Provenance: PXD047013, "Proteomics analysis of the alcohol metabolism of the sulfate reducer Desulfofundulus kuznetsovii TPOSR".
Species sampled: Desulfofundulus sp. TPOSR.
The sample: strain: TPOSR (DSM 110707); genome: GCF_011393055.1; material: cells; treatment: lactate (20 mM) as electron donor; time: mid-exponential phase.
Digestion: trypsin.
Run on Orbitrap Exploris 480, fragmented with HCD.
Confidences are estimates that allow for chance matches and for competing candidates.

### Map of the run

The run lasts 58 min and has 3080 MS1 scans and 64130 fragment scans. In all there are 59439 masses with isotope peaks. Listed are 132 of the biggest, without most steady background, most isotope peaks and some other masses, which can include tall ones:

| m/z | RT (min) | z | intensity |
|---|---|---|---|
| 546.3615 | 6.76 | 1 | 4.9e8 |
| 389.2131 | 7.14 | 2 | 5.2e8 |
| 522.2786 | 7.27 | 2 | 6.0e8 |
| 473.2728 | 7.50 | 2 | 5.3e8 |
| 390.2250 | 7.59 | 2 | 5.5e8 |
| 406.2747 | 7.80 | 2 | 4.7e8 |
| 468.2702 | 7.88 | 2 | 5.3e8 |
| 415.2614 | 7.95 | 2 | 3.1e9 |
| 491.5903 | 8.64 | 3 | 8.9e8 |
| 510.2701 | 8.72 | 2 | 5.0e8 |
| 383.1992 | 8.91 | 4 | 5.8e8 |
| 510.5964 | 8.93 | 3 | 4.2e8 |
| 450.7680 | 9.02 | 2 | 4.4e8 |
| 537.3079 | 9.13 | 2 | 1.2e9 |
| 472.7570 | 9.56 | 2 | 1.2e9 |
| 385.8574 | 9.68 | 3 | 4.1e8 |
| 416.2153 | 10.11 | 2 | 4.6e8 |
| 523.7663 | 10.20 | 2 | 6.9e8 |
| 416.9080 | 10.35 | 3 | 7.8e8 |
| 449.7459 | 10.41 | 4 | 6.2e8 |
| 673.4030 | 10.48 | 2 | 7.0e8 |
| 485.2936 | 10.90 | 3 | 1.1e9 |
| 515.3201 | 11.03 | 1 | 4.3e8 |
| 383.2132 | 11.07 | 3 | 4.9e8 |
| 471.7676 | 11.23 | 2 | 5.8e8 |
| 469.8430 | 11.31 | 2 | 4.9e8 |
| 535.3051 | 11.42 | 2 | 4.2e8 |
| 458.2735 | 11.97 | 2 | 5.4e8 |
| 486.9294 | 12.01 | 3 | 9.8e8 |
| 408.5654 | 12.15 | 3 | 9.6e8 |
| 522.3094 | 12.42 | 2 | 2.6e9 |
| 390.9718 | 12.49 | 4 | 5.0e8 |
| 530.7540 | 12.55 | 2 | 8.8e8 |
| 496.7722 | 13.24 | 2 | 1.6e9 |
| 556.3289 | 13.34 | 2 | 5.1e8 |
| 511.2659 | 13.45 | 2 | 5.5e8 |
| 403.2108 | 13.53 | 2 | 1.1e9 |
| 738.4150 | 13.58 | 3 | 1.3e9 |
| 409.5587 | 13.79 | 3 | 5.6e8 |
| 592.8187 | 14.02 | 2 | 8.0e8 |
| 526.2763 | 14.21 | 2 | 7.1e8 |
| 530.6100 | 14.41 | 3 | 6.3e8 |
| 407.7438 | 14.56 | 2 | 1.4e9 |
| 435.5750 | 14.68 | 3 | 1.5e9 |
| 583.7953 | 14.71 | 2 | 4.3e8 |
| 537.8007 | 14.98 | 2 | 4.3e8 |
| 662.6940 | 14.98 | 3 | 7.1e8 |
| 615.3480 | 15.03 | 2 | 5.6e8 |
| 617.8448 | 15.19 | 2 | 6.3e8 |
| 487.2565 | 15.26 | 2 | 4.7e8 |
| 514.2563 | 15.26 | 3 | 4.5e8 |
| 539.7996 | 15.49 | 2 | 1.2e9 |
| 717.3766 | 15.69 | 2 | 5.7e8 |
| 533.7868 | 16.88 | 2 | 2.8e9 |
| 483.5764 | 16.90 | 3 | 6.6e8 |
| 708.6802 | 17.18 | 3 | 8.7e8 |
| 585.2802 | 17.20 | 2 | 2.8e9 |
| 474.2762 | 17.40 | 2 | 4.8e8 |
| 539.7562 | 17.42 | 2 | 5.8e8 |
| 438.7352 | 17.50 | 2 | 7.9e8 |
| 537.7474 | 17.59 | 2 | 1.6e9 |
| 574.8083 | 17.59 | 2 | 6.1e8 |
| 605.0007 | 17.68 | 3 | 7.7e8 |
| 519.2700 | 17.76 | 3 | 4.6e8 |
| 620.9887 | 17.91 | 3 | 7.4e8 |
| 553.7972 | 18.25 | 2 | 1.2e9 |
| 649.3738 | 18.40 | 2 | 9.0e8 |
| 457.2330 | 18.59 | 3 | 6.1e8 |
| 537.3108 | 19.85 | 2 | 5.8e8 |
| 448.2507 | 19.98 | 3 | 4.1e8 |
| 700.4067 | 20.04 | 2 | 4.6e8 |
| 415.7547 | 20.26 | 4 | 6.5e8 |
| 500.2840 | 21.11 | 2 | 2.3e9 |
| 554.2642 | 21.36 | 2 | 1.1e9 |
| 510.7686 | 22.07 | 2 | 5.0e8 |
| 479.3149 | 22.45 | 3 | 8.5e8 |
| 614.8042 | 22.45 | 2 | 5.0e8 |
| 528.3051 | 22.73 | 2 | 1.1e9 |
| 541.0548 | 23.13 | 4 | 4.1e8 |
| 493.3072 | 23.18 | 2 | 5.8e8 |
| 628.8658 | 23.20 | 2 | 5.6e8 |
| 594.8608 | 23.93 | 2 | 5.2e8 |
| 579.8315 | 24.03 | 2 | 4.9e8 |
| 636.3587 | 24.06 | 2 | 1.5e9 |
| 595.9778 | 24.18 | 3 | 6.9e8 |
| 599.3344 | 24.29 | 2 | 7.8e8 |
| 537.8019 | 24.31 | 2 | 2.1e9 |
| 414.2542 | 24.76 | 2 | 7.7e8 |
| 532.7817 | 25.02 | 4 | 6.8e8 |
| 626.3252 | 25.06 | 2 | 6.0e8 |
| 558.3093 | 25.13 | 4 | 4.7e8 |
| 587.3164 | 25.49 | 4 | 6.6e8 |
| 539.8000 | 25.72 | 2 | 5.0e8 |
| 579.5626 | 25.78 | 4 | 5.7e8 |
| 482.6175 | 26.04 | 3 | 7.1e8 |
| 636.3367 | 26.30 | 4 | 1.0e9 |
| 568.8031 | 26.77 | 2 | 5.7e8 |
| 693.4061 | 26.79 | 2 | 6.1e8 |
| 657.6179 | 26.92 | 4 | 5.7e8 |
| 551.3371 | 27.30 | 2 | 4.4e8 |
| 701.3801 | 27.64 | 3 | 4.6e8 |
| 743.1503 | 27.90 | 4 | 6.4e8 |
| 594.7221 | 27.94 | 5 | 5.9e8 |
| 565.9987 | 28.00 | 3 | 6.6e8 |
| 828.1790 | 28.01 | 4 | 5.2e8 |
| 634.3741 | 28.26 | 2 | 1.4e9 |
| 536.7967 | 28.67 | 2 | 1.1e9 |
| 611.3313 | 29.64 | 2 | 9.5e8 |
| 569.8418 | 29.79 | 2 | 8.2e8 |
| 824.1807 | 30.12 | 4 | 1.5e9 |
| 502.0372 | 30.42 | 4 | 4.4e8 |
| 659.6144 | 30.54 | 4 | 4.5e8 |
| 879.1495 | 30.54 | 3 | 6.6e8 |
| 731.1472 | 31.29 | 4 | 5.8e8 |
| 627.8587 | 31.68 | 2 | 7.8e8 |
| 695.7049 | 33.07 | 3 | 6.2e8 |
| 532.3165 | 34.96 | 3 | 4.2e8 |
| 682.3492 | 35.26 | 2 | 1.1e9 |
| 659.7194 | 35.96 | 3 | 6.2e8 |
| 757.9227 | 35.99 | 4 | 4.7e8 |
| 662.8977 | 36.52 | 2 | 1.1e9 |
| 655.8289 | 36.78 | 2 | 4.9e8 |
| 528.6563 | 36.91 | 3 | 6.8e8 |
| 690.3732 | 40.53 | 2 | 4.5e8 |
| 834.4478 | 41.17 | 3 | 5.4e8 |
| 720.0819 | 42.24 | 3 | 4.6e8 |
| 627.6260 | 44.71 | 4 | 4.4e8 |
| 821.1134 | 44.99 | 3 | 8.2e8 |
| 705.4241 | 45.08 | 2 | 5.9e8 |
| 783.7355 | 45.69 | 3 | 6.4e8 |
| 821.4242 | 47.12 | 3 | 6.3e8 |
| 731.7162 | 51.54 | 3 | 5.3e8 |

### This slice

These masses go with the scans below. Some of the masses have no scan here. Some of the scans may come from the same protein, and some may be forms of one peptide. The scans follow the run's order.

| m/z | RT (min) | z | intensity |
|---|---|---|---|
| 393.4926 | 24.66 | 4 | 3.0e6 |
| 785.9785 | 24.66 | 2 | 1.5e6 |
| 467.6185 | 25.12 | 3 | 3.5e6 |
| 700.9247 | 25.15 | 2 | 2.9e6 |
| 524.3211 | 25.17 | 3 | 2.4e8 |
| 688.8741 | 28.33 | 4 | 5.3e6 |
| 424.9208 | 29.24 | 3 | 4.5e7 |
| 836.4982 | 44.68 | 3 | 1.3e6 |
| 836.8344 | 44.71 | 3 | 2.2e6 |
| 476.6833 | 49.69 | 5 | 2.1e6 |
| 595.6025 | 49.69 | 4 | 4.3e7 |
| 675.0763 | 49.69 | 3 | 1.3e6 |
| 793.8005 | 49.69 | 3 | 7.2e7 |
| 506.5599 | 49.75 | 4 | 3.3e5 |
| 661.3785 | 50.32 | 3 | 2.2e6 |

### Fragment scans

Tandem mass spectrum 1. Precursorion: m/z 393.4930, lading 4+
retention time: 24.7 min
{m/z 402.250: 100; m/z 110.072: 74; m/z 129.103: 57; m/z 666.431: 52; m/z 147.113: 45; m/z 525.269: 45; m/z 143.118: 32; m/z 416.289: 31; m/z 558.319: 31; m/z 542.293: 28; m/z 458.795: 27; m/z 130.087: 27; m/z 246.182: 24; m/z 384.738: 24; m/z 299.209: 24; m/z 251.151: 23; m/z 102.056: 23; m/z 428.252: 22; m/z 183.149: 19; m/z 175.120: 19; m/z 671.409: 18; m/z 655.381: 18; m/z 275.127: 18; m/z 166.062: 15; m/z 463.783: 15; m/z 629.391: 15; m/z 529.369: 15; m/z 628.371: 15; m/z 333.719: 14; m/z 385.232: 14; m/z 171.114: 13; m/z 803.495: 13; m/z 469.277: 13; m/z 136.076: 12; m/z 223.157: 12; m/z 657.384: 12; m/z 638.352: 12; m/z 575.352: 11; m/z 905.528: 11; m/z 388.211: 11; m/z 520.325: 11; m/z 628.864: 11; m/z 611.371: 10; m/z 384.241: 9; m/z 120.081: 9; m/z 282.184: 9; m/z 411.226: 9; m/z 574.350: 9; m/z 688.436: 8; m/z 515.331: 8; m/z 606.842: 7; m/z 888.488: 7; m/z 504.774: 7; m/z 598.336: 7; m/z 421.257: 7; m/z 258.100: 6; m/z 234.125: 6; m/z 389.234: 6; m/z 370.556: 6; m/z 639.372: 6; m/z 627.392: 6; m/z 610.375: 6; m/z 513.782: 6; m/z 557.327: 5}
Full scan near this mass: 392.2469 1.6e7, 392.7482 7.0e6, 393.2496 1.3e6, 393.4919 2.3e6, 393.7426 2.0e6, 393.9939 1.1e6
Fragment assignments:
y1: 147.113
y2: 246.182
y4: 416.289
y5: 529.369
y6: 666.431
y6++: 333.719
y7: 803.495
y7++: 402.250
y8++: 458.795
y9++: 515.331
b3: 299.209
b4: 428.252
b5: 542.293
b6: 655.381
b7++: 384.738
b8: 905.528
b11++: 606.842
y1-H2O: 129.103
y1-NH3: 130.087
y11-NH3++: 628.371
b3-NH3: 282.184
b4-NH3: 411.226
b5-NH3: 525.269
b6-NH3: 638.352
b8-NH3: 888.488
b11-NH3++: 598.336
p-NH3++++: 389.234
internal-GI-CO: 143.118
internal-GI: 171.114
internal-IH-CO: 223.157
internal-IH: 251.151
internal-HH: 275.127
internal-IHH: 388.211
internal-HIGI: 421.257
immonium E: 102.056
immonium H: 110.072
Sequences that fit:
#1 KGIENLIHHIGIVK | 0.99
Source protein: Formate--tetrahydrofolate ligase (fhs, A0A1M6DXT7, Desulfofundulus thermosubterraneus)

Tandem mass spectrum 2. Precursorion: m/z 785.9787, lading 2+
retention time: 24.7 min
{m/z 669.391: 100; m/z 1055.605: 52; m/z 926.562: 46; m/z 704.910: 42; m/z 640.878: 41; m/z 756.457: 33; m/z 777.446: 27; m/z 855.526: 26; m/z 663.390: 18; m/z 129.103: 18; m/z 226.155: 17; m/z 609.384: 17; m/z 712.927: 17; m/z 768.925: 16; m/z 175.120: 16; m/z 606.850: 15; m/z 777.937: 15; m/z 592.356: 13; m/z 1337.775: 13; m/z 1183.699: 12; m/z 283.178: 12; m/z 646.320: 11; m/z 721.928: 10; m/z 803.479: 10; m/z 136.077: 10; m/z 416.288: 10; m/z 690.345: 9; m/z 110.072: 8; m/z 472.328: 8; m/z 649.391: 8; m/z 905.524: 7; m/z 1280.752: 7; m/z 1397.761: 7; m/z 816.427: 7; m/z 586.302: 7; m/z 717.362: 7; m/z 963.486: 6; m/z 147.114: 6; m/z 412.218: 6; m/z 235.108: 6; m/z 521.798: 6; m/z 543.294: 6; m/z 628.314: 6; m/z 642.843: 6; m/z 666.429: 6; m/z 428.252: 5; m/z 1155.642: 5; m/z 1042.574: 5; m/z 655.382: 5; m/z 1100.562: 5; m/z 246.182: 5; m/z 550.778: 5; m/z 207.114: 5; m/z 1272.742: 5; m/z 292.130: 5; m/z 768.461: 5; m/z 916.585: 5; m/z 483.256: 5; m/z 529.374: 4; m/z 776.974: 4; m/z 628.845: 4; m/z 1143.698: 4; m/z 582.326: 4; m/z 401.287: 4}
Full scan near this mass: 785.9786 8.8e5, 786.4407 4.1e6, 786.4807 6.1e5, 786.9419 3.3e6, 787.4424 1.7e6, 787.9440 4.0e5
The same neutral mass as scan 1, at another charge and at about the same time. The peaks in common include scan 1's b8, b11++, y1, y2, y4, y5, y6 and y7.
Fragment assignments:
y1: 147.114
y2: 246.182
y4: 416.288
y5: 529.374
y6: 666.429
y7: 803.479
y8: 916.585
y10: 1143.698
y11: 1272.742
y13++: 721.928
b4: 428.252
b6: 655.382
b7: 768.461
b8: 905.524
b9: 1042.574
b9++: 521.798
b11++: 606.850
b12++: 663.390
b13++: 712.927
y1-H2O: 129.103
y6-NH3: 649.391
p-H2O++: 776.974
immonium H: 110.072
Sequences that fit:
#1 KGIENLIHHIGIVK | 0.99
Source protein: Formate--tetrahydrofolate ligase (fhs, A0A1M6DXT7, Desulfofundulus thermosubterraneus)

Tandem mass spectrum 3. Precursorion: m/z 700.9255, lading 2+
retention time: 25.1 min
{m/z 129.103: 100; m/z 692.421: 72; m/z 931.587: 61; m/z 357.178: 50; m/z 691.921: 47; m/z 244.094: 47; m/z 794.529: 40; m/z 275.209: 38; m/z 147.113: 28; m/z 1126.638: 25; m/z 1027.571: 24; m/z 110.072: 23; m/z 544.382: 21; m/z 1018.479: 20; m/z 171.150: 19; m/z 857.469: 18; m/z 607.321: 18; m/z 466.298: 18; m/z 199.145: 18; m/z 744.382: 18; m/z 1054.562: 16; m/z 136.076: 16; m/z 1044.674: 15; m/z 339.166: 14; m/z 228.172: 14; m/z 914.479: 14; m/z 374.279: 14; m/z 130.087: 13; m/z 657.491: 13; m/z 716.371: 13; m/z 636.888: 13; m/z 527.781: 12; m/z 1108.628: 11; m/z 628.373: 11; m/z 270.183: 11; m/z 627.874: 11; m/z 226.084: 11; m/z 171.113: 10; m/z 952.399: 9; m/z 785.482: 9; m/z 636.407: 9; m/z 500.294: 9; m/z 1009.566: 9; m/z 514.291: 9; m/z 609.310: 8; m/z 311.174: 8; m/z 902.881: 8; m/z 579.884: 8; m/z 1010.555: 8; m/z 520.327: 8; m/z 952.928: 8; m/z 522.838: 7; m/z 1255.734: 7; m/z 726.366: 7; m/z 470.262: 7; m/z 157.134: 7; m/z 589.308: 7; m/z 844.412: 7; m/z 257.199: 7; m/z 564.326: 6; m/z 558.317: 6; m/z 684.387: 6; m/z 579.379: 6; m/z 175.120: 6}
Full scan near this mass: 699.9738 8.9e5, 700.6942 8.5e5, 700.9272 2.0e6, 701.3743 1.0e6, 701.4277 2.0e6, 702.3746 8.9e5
Fragment assignments:
y1: 147.113
y2: 275.209
y3: 374.279
y5: 544.382
y7: 794.529
y8: 931.587
y8++: 466.298
y9: 1044.674
y9++: 522.838
y10++: 579.379
y11++: 636.407
b2: 244.094
b3: 357.178
b4: 470.262
b5: 607.321
b6: 744.382
b7: 857.469
b8: 914.479
b9: 1027.571
b9++: 514.291
b10: 1126.638
b11++: 627.874
y1-H2O: 129.103
y1-NH3: 130.087
y2-H2O: 257.199
b2-H2O: 226.084
b3-H2O: 339.166
b5-H2O: 589.308
b6-H2O: 726.366
b9-H2O: 1009.566
b9-NH3: 1010.555
b10-H2O: 1108.628
p-H2O++: 691.921
p-NH3++: 692.421
internal-IG: 171.113
internal-VK: 228.172
internal-GIV: 270.183
immonium H: 110.072
y10++ M+1: 579.884
b11++ M+1: 628.373
Sequences that fit:
#1 ENLIHHIGIVKK | 0.99
Source protein: Formate--tetrahydrofolate ligase (fhs, A0A1M6DXT7, Desulfofundulus thermosubterraneus)

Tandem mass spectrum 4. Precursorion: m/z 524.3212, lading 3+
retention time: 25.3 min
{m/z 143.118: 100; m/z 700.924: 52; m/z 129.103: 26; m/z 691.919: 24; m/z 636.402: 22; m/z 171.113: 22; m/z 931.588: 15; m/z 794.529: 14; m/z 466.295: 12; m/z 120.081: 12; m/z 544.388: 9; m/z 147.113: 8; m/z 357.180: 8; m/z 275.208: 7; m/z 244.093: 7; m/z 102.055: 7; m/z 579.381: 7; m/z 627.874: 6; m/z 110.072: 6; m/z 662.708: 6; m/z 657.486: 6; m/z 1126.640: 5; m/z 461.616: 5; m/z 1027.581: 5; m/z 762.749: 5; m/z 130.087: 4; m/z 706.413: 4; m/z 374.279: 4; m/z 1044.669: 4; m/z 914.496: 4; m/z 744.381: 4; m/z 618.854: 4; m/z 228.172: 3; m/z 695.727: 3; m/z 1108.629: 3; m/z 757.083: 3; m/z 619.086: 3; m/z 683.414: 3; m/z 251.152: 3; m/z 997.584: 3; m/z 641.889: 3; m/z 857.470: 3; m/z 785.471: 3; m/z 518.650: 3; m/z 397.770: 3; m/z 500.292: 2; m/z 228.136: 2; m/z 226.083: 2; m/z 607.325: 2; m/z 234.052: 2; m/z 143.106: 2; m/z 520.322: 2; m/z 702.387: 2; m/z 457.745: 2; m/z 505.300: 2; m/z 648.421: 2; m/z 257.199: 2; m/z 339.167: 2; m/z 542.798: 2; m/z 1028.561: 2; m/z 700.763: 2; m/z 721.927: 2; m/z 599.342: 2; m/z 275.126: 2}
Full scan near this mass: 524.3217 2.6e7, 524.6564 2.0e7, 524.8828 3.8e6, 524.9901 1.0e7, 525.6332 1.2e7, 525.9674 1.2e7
Against scan 3, this peptide measures about 170.11 Da heavier. The two peak together, so the shorter may have broken off the longer in the ion source. The peaks in common include that scan's y3, y5, y7, y8, y8++, y9, y10++ and y11++. Moved by the same mass, divided by the ion's charge: scan 3's b6 to 914.496 (b8 here), b7 to 1027.581 (b9 here), b9++ to 599.342 (b11++ here).
Fragment assignments:
y1: 147.113
y2: 275.208
y3: 374.279
y5: 544.388
y7: 794.529
y7++: 397.770
y8: 931.588
y8++: 466.295
y9: 1044.669
y10++: 579.381
y11++: 636.402
y12++: 700.924
b2: 171.113
b8: 914.496
b8++: 457.745
b9: 1027.581
b10++: 542.798
b11++: 599.342
y1-H2O: 129.103
y1-NH3: 130.087
y2-H2O: 257.199
y12-H2O++: 691.919
a2: 143.118
p-NH3+++: 518.650
internal-EN-H2O: 226.083
internal-NL: 228.136
internal-VK: 228.172
internal-EN: 244.093
internal-IH: 251.152
internal-HH: 275.126
internal-IEN-H2O: 339.167
internal-IEN: 357.180
immonium E: 102.055
immonium H: 110.072
Sequences that fit:
#1 GIENLIHHIGIVKK | 0.99
Source protein: Formate--tetrahydrofolate ligase (fhs, A0A1M6DXT7, Desulfofundulus thermosubterraneus)

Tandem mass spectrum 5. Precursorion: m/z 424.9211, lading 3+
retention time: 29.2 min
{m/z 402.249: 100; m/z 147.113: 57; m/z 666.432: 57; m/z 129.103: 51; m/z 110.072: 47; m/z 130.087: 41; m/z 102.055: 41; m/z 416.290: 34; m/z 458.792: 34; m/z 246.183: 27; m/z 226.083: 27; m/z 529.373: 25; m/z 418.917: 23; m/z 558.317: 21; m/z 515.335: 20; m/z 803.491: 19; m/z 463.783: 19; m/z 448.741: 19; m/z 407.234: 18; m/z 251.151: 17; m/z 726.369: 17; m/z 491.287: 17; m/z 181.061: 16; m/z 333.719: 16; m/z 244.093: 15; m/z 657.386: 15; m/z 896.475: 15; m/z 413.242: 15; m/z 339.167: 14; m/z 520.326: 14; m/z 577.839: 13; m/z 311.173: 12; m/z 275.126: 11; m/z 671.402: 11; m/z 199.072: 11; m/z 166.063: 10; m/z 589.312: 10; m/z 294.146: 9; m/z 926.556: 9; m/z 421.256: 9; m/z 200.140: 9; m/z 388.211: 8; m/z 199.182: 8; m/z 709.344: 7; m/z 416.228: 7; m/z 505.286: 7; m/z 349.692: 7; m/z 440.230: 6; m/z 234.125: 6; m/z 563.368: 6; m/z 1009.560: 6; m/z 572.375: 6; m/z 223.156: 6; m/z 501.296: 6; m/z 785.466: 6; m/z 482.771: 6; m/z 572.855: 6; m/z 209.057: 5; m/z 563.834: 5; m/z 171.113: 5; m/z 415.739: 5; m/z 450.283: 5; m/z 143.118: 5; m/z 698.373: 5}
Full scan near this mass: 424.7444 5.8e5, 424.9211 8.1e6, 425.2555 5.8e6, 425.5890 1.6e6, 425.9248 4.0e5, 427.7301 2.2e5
Compared with scan 3, the neutral mass is about 128.09 Da lighter. The peaks in common include that scan's b2 and y1. Moved by the same mass, divided by the ion's charge: scan 3's y3 to 246.183 (y2 here), y5 to 416.290 (y4 here), y7 to 666.432 (y6 here), y8 to 803.491 (y7 here), y8++ to 402.249 (y7++ here).
Fragment assignments:
y1: 147.113
y2: 246.183
y4: 416.290
y5: 529.373
y6: 666.432
y6++: 333.719
y7: 803.491
y7++: 402.249
y8++: 458.792
y9++: 515.335
b2: 244.093
y1-H2O: 129.103
y1-NH3: 130.087
y8-NH3++: 450.283
b2-H2O: 226.083
b3-H2O: 339.167
b5-H2O: 589.312
b6-H2O: 726.369
b8-H2O: 896.475
b8-H2O++: 448.741
b9-H2O: 1009.560
b9-H2O++: 505.286
a1: 102.055
p-H2O+++: 418.917
internal-IG-CO: 143.118
internal-IG: 171.113
internal-IH-CO: 223.156
internal-IH: 251.151
internal-HH: 275.126
internal-IHH: 388.211
internal-HIGI: 421.256
internal-LIHH: 501.296
immonium H: 110.072
Sequences that fit:
#1 ENLIHHIGIVK | 0.99
Source protein: Formate--tetrahydrofolate ligase (fhs, A0A1M6DXT7, Desulfofundulus thermosubterraneus)

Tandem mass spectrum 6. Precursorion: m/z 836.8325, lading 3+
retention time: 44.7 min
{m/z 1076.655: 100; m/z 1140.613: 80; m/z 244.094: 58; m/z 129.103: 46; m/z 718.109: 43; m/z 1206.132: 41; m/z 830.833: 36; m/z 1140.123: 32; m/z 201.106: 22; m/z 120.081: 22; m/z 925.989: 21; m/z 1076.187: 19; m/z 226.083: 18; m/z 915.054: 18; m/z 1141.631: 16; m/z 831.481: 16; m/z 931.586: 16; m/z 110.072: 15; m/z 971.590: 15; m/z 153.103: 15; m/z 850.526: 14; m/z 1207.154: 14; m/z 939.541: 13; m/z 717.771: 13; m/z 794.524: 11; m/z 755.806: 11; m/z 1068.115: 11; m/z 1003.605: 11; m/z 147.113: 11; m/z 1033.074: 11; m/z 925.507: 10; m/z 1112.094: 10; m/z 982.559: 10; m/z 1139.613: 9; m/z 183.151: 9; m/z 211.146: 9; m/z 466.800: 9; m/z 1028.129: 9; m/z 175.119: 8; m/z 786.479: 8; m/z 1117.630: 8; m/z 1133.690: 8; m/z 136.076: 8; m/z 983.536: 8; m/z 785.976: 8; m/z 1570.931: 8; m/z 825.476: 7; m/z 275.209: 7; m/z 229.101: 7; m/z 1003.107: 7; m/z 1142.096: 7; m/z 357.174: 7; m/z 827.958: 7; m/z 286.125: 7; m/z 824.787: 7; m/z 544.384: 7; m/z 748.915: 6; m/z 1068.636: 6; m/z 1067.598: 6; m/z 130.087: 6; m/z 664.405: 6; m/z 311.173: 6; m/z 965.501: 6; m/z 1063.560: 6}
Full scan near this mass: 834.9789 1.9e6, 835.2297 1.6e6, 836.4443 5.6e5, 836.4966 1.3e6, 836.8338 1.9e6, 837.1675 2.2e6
Relative to scan 4, this peptide measures about 937.53 Da heavier. Recurring here: scan 4's y1, y2, y5, y7 and y8. Moved by the same mass, divided by the ion's charge: that scan's b11++ to 1068.115 (b19++ here).
Fragment assignments:
y1: 147.113
y2: 275.209
y5: 544.384
y7: 794.524
y8: 931.586
y14++: 786.479
y15++: 850.526
y16++: 915.054
y17++: 971.590
y18++: 1028.129
y19++: 1076.655
b2: 244.094
b3: 357.174
b19++: 1068.115
b20++: 1117.630
y1-H2O: 129.103
y1-NH3: 130.087
b2-H2O: 226.083
p-H2O+++: 830.833
immonium H: 110.072
Sequences that fit:
#1 ENLPLLEKGIEN(deam)LIHHIGIVKK | 0.65
Source protein: Formate--tetrahydrofolate ligase (fhs, A0A1M6DXT7, Desulfofundulus thermosubterraneus), if the peptide is right

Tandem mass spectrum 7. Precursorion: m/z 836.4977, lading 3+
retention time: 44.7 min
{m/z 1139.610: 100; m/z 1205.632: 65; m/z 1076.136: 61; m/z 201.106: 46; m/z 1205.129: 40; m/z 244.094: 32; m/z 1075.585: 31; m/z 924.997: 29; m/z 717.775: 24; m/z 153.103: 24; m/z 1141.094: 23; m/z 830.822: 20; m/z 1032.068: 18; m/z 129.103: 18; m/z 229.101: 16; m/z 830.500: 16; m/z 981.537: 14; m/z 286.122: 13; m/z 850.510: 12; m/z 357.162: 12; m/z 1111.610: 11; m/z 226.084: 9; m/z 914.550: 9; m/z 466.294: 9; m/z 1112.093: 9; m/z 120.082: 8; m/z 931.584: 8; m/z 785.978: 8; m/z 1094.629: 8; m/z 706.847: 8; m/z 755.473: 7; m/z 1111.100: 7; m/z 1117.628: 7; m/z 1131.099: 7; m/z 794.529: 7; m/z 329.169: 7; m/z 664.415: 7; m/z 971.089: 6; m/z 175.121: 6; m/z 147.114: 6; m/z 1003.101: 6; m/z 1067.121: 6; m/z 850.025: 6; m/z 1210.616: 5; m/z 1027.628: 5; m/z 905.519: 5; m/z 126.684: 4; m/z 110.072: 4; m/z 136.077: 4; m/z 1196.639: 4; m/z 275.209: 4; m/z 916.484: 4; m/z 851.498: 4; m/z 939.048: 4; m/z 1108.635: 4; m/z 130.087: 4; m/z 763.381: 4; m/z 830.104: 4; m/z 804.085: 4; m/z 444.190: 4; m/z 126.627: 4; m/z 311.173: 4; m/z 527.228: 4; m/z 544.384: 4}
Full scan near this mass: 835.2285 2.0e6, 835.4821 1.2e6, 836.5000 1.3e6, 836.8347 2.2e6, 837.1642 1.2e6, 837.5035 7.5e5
Relative to scan 4, this peptide measures about 936.53 Da heavier. Shared peaks include scan 4's y1, y2, y5, y7, y8 and y8++.
Fragment assignments:
y1: 147.114
y2: 275.209
y5: 544.384
y7: 794.529
y8: 931.584
y8++: 466.294
y14++: 785.978
y15++: 850.025
y16++: 914.550
y17++: 971.089
y18++: 1027.628
y19+++: 717.775
y20+++: 755.473
b2: 244.094
y1-H2O: 129.103
y1-NH3: 130.087
b2-H2O: 226.084
b20-NH3++: 1108.635
p-H2O+++: 830.500
p-NH3+++: 830.822
immonium H: 110.072
Sequences that fit:
#1 ENLPLLEKGIENLIHHIGIVKK | 0.99
Source protein: Formate--tetrahydrofolate ligase (fhs, A0A1M6DXT7, Desulfofundulus thermosubterraneus)

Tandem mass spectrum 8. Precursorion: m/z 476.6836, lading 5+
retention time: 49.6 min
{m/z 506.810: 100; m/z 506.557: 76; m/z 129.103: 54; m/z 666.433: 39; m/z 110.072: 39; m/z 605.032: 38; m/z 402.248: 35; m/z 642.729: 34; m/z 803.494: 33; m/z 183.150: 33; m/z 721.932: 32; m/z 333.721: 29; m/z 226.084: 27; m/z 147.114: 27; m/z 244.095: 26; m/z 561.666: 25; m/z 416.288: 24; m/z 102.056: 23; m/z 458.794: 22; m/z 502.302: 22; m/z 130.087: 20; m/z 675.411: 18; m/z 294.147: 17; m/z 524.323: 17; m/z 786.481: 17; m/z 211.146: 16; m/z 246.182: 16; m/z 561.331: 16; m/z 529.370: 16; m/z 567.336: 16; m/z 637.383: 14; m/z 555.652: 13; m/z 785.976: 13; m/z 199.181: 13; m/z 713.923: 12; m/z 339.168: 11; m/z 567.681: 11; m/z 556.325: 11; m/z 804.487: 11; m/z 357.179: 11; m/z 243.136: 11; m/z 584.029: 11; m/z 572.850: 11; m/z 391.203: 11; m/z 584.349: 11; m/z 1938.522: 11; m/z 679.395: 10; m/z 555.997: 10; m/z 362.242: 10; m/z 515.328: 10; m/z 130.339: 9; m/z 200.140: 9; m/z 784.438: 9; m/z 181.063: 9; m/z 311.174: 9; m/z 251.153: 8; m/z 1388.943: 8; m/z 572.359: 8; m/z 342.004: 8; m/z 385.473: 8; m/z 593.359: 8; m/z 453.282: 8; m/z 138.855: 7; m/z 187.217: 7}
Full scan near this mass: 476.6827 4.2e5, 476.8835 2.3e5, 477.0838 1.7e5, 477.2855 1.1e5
Relative to scan 7, the neutral mass is about 128.09 Da lighter. The peaks in common include scan 7's b2 and y1. Moved by the same mass, divided by the ion's charge: that scan's y5 to 416.288 (y4 here), y7 to 666.433 (y6 here), y8 to 803.494 (y7 here), y8++ to 402.248 (y7++ here), y14++ to 721.932 (y13++ here).
Fragment assignments:
y1: 147.114
y2: 246.182
y4: 416.288
y5: 529.370
y6: 666.433
y6++: 333.721
y7: 803.494
y7++: 402.248
y8++: 458.794
y9++: 515.328
y10++: 572.359
y13++: 721.932
y14++: 785.976
y14+++: 524.323
y15+++: 567.336
y16+++: 605.032
y17+++: 642.729
b2: 244.095
b3: 357.179
y1-H2O: 129.103
y1-NH3: 130.087
b2-H2O: 226.084
b3-H2O: 339.168
a1: 102.056
internal-LP-CO: 183.150
internal-LP: 211.146
internal-LE: 243.136
internal-IH: 251.153
immonium H: 110.072
y14++ M+1: 786.481
Sequences that fit:
#1 ENLPLLEKGIENLIHHIGIVK | 0.99
Source protein: Formate--tetrahydrofolate ligase (fhs, A0A1M6DXT7, Desulfofundulus thermosubterraneus)

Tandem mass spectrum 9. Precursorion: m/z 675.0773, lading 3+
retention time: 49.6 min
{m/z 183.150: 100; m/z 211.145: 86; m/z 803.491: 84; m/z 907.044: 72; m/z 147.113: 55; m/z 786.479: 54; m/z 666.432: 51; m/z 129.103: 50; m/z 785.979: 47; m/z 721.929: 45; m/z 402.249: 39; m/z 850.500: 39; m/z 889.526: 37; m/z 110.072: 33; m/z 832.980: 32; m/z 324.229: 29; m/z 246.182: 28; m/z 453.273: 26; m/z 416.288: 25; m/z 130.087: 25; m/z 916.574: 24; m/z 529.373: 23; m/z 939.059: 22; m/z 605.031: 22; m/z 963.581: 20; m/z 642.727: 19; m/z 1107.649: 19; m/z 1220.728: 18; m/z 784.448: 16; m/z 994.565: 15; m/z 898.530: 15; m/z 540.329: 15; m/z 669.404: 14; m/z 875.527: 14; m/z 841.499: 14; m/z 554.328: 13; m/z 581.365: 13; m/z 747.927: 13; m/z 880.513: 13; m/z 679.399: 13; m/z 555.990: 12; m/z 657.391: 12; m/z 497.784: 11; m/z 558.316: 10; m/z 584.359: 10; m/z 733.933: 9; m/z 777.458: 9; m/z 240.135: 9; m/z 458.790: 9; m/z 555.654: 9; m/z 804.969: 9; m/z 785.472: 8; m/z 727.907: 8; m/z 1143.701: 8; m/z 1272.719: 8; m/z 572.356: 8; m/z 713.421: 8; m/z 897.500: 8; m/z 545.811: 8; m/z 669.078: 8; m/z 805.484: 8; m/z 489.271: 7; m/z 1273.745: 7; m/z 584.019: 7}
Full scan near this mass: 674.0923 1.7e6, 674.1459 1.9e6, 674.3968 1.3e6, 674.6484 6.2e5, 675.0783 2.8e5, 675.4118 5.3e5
Compared with scan 8, the neutral mass is about 356.17 Da lighter. The two peak together, so the shorter may have broken off the longer in the ion source. The peaks in common include that scan's y7, y7++, y8++, y10++, y13++, y14++, y16+++ and y17+++.
Fragment assignments:
y1: 147.113
y2: 246.182
y4: 416.288
y5: 529.373
y6: 666.432
y7: 803.491
y7++: 402.249
y8: 916.574
y8++: 458.790
y10: 1143.701
y10++: 572.356
y13++: 721.929
y14++: 785.979
y15++: 850.500
y16++: 907.044
y16+++: 605.031
y17++: 963.581
y17+++: 642.727
b2: 211.145
b3: 324.229
b4: 453.273
b5: 581.365
b8: 880.513
b9: 994.565
b9++: 497.784
b10: 1107.649
b10++: 554.328
b11: 1220.728
b12++: 679.399
b13++: 747.927
b15++: 832.980
b16++: 889.526
b17++: 939.059
y1-H2O: 129.103
y1-NH3: 130.087
y13-NH3++: 713.421
y14-NH3++: 777.458
y15-H2O++: 841.499
y16-NH3++: 898.530
b9-NH3++: 489.271
b10-NH3++: 545.811
a2: 183.150
p-H2O+++: 669.078
p-NH3+++: 669.404
immonium H: 110.072
y14++ M+1: 786.479
Sequences that fit:
#1 PLLEKGIENLIHHIGIVK | 0.99
Source protein: Formate--tetrahydrofolate ligase (fhs, A0A1M6DXT7, Desulfofundulus thermosubterraneus)

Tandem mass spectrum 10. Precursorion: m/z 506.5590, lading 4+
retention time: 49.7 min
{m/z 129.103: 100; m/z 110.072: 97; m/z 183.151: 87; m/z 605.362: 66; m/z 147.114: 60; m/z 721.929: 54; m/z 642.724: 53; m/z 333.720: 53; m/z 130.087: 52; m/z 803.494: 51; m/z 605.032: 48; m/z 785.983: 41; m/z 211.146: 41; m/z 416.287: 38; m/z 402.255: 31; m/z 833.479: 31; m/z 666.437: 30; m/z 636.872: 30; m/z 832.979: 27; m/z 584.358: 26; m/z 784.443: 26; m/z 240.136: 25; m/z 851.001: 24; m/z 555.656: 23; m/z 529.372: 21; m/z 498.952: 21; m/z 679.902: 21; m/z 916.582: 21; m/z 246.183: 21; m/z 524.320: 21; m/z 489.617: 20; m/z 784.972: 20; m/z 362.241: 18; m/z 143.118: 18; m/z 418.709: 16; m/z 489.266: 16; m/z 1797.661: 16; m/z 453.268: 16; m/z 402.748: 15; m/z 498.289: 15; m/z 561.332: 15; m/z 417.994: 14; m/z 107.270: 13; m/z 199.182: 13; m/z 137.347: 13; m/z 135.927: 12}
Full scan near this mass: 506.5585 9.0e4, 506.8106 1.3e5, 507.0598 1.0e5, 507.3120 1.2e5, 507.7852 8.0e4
Same neutral mass as scan 9, in a different charge state and at about the same time. The peaks in common include scan 9's y6, y7, y7++, y8, y13++, y14++, y16+++ and y17+++.
Fragment assignments:
y1: 147.114
y2: 246.183
y4: 416.287
y5: 529.372
y6: 666.437
y6++: 333.720
y7: 803.494
y7++: 402.255
y8: 916.582
y11++: 636.872
y13++: 721.929
y14++: 785.983
y14+++: 524.320
y16+++: 605.032
y17+++: 642.724
b2: 211.146
b4: 453.268
b13+++: 498.952
b15++: 832.979
b15+++: 555.656
y1-H2O: 129.103
y1-NH3: 130.087
b9-NH3++: 489.266
a2: 183.151
immonium H: 110.072
y16+++ M+1: 605.362
b15++ M+1: 833.479
Sequences that fit:
#1 PLLEKGIENLIHHIGIVK | 0.99
Source protein: Formate--tetrahydrofolate ligase (fhs, A0A1M6DXT7, Desulfofundulus thermosubterraneus)

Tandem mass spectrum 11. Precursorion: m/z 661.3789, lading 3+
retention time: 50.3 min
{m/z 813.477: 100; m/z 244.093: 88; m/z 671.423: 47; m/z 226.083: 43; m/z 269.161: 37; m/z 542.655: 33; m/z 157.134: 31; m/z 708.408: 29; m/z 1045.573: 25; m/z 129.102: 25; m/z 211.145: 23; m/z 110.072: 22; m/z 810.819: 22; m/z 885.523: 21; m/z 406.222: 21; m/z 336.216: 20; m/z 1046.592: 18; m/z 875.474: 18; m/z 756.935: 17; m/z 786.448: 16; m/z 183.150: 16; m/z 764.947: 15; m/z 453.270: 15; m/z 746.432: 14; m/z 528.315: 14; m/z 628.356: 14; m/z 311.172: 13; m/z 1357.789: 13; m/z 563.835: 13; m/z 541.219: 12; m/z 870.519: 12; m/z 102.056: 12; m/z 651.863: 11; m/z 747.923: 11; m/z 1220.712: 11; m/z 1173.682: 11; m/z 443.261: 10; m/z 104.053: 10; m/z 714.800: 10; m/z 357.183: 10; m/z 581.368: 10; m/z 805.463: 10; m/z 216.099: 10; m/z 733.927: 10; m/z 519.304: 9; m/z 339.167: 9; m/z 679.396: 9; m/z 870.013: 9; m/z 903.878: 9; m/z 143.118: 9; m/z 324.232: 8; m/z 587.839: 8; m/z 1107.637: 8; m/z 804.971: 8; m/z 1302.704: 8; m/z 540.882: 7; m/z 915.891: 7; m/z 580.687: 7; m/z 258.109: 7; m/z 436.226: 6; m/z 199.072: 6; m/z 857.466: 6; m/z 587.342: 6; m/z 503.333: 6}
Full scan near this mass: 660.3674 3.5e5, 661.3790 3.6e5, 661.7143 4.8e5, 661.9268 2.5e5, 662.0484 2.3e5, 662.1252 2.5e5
Compared with scan 8, the neutral mass is about 397.27 Da lighter. Shared peaks include scan 8's b2 and b3. Shifted by that mass, divided by the ion's charge: that scan's y6 to 269.161 (y2 here), y7 to 406.222 (y3 here), y14++ to 587.342 (y10++ here).
Fragment assignments:
y2: 269.161
y3: 406.222
y4: 519.304
y6: 746.432
y7: 875.474
y9: 1045.573
y10: 1173.682
y10++: 587.342
y11: 1302.704
y11++: 651.863
y12++: 708.408
y13++: 764.947
y14++: 813.477
y14+++: 542.655
y15++: 870.013
b2: 244.093
b3: 357.183
b10: 1107.637
b15++: 857.466
y14-NH3++: 804.971
b2-H2O: 226.083
b3-H2O: 339.167
b4-H2O: 436.226
a1: 102.056
a2: 216.099
internal-LP-CO: 183.150
internal-LP: 211.145
internal-PLLE: 453.270
internal-PLLEK: 581.368
immonium H: 110.072
y10++ M+1: 587.839
y15++ M+1: 870.519
Sequences that fit:
#1 ENLPLLEKGIENLIHHI | 0.99
Source protein: Formate--tetrahydrofolate ligase (fhs, A0A1M6DXT7, Desulfofundulus thermosubterraneus)

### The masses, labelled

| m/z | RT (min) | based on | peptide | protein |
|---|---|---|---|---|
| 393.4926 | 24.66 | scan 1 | KGIENLIHHIGIVK | fhs |
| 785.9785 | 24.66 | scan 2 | KGIENLIHHIGIVK | fhs |
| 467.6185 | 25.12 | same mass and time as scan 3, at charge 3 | ENLIHHIGIVKK | fhs |
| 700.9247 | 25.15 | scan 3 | ENLIHHIGIVKK | fhs |
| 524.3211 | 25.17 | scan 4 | GIENLIHHIGIVKK | fhs |
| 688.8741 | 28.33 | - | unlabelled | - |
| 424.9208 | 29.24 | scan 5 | ENLIHHIGIVK | fhs |
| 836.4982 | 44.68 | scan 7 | ENLPLLEKGIENLIHHIGIVKK | fhs |
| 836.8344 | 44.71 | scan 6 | ENLPLLEKGIEN(deam)LIHHIGIVKK (uncertain) | fhs, if the peptide is right |
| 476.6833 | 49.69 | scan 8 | ENLPLLEKGIENLIHHIGIVK | fhs |
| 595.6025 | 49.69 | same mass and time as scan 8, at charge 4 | ENLPLLEKGIENLIHHIGIVK | fhs |
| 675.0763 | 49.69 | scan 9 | PLLEKGIENLIHHIGIVK | fhs |
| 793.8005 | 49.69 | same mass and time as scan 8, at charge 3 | ENLPLLEKGIENLIHHIGIVK | fhs |
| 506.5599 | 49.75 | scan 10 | PLLEKGIENLIHHIGIVK | fhs |
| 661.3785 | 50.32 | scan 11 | ENLPLLEKGIENLIHHI | fhs |

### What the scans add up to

- Scans 1, 2, 3, 4, 5, 7, 8, 9, 10 and 11: 8 peptides of Formate--tetrahydrofolate ligase (fhs, A0A1M6DXT7, Desulfofundulus thermosubterraneus). These scans cover residues 377-398 of its 586 residues. Scan 6 may belong here too.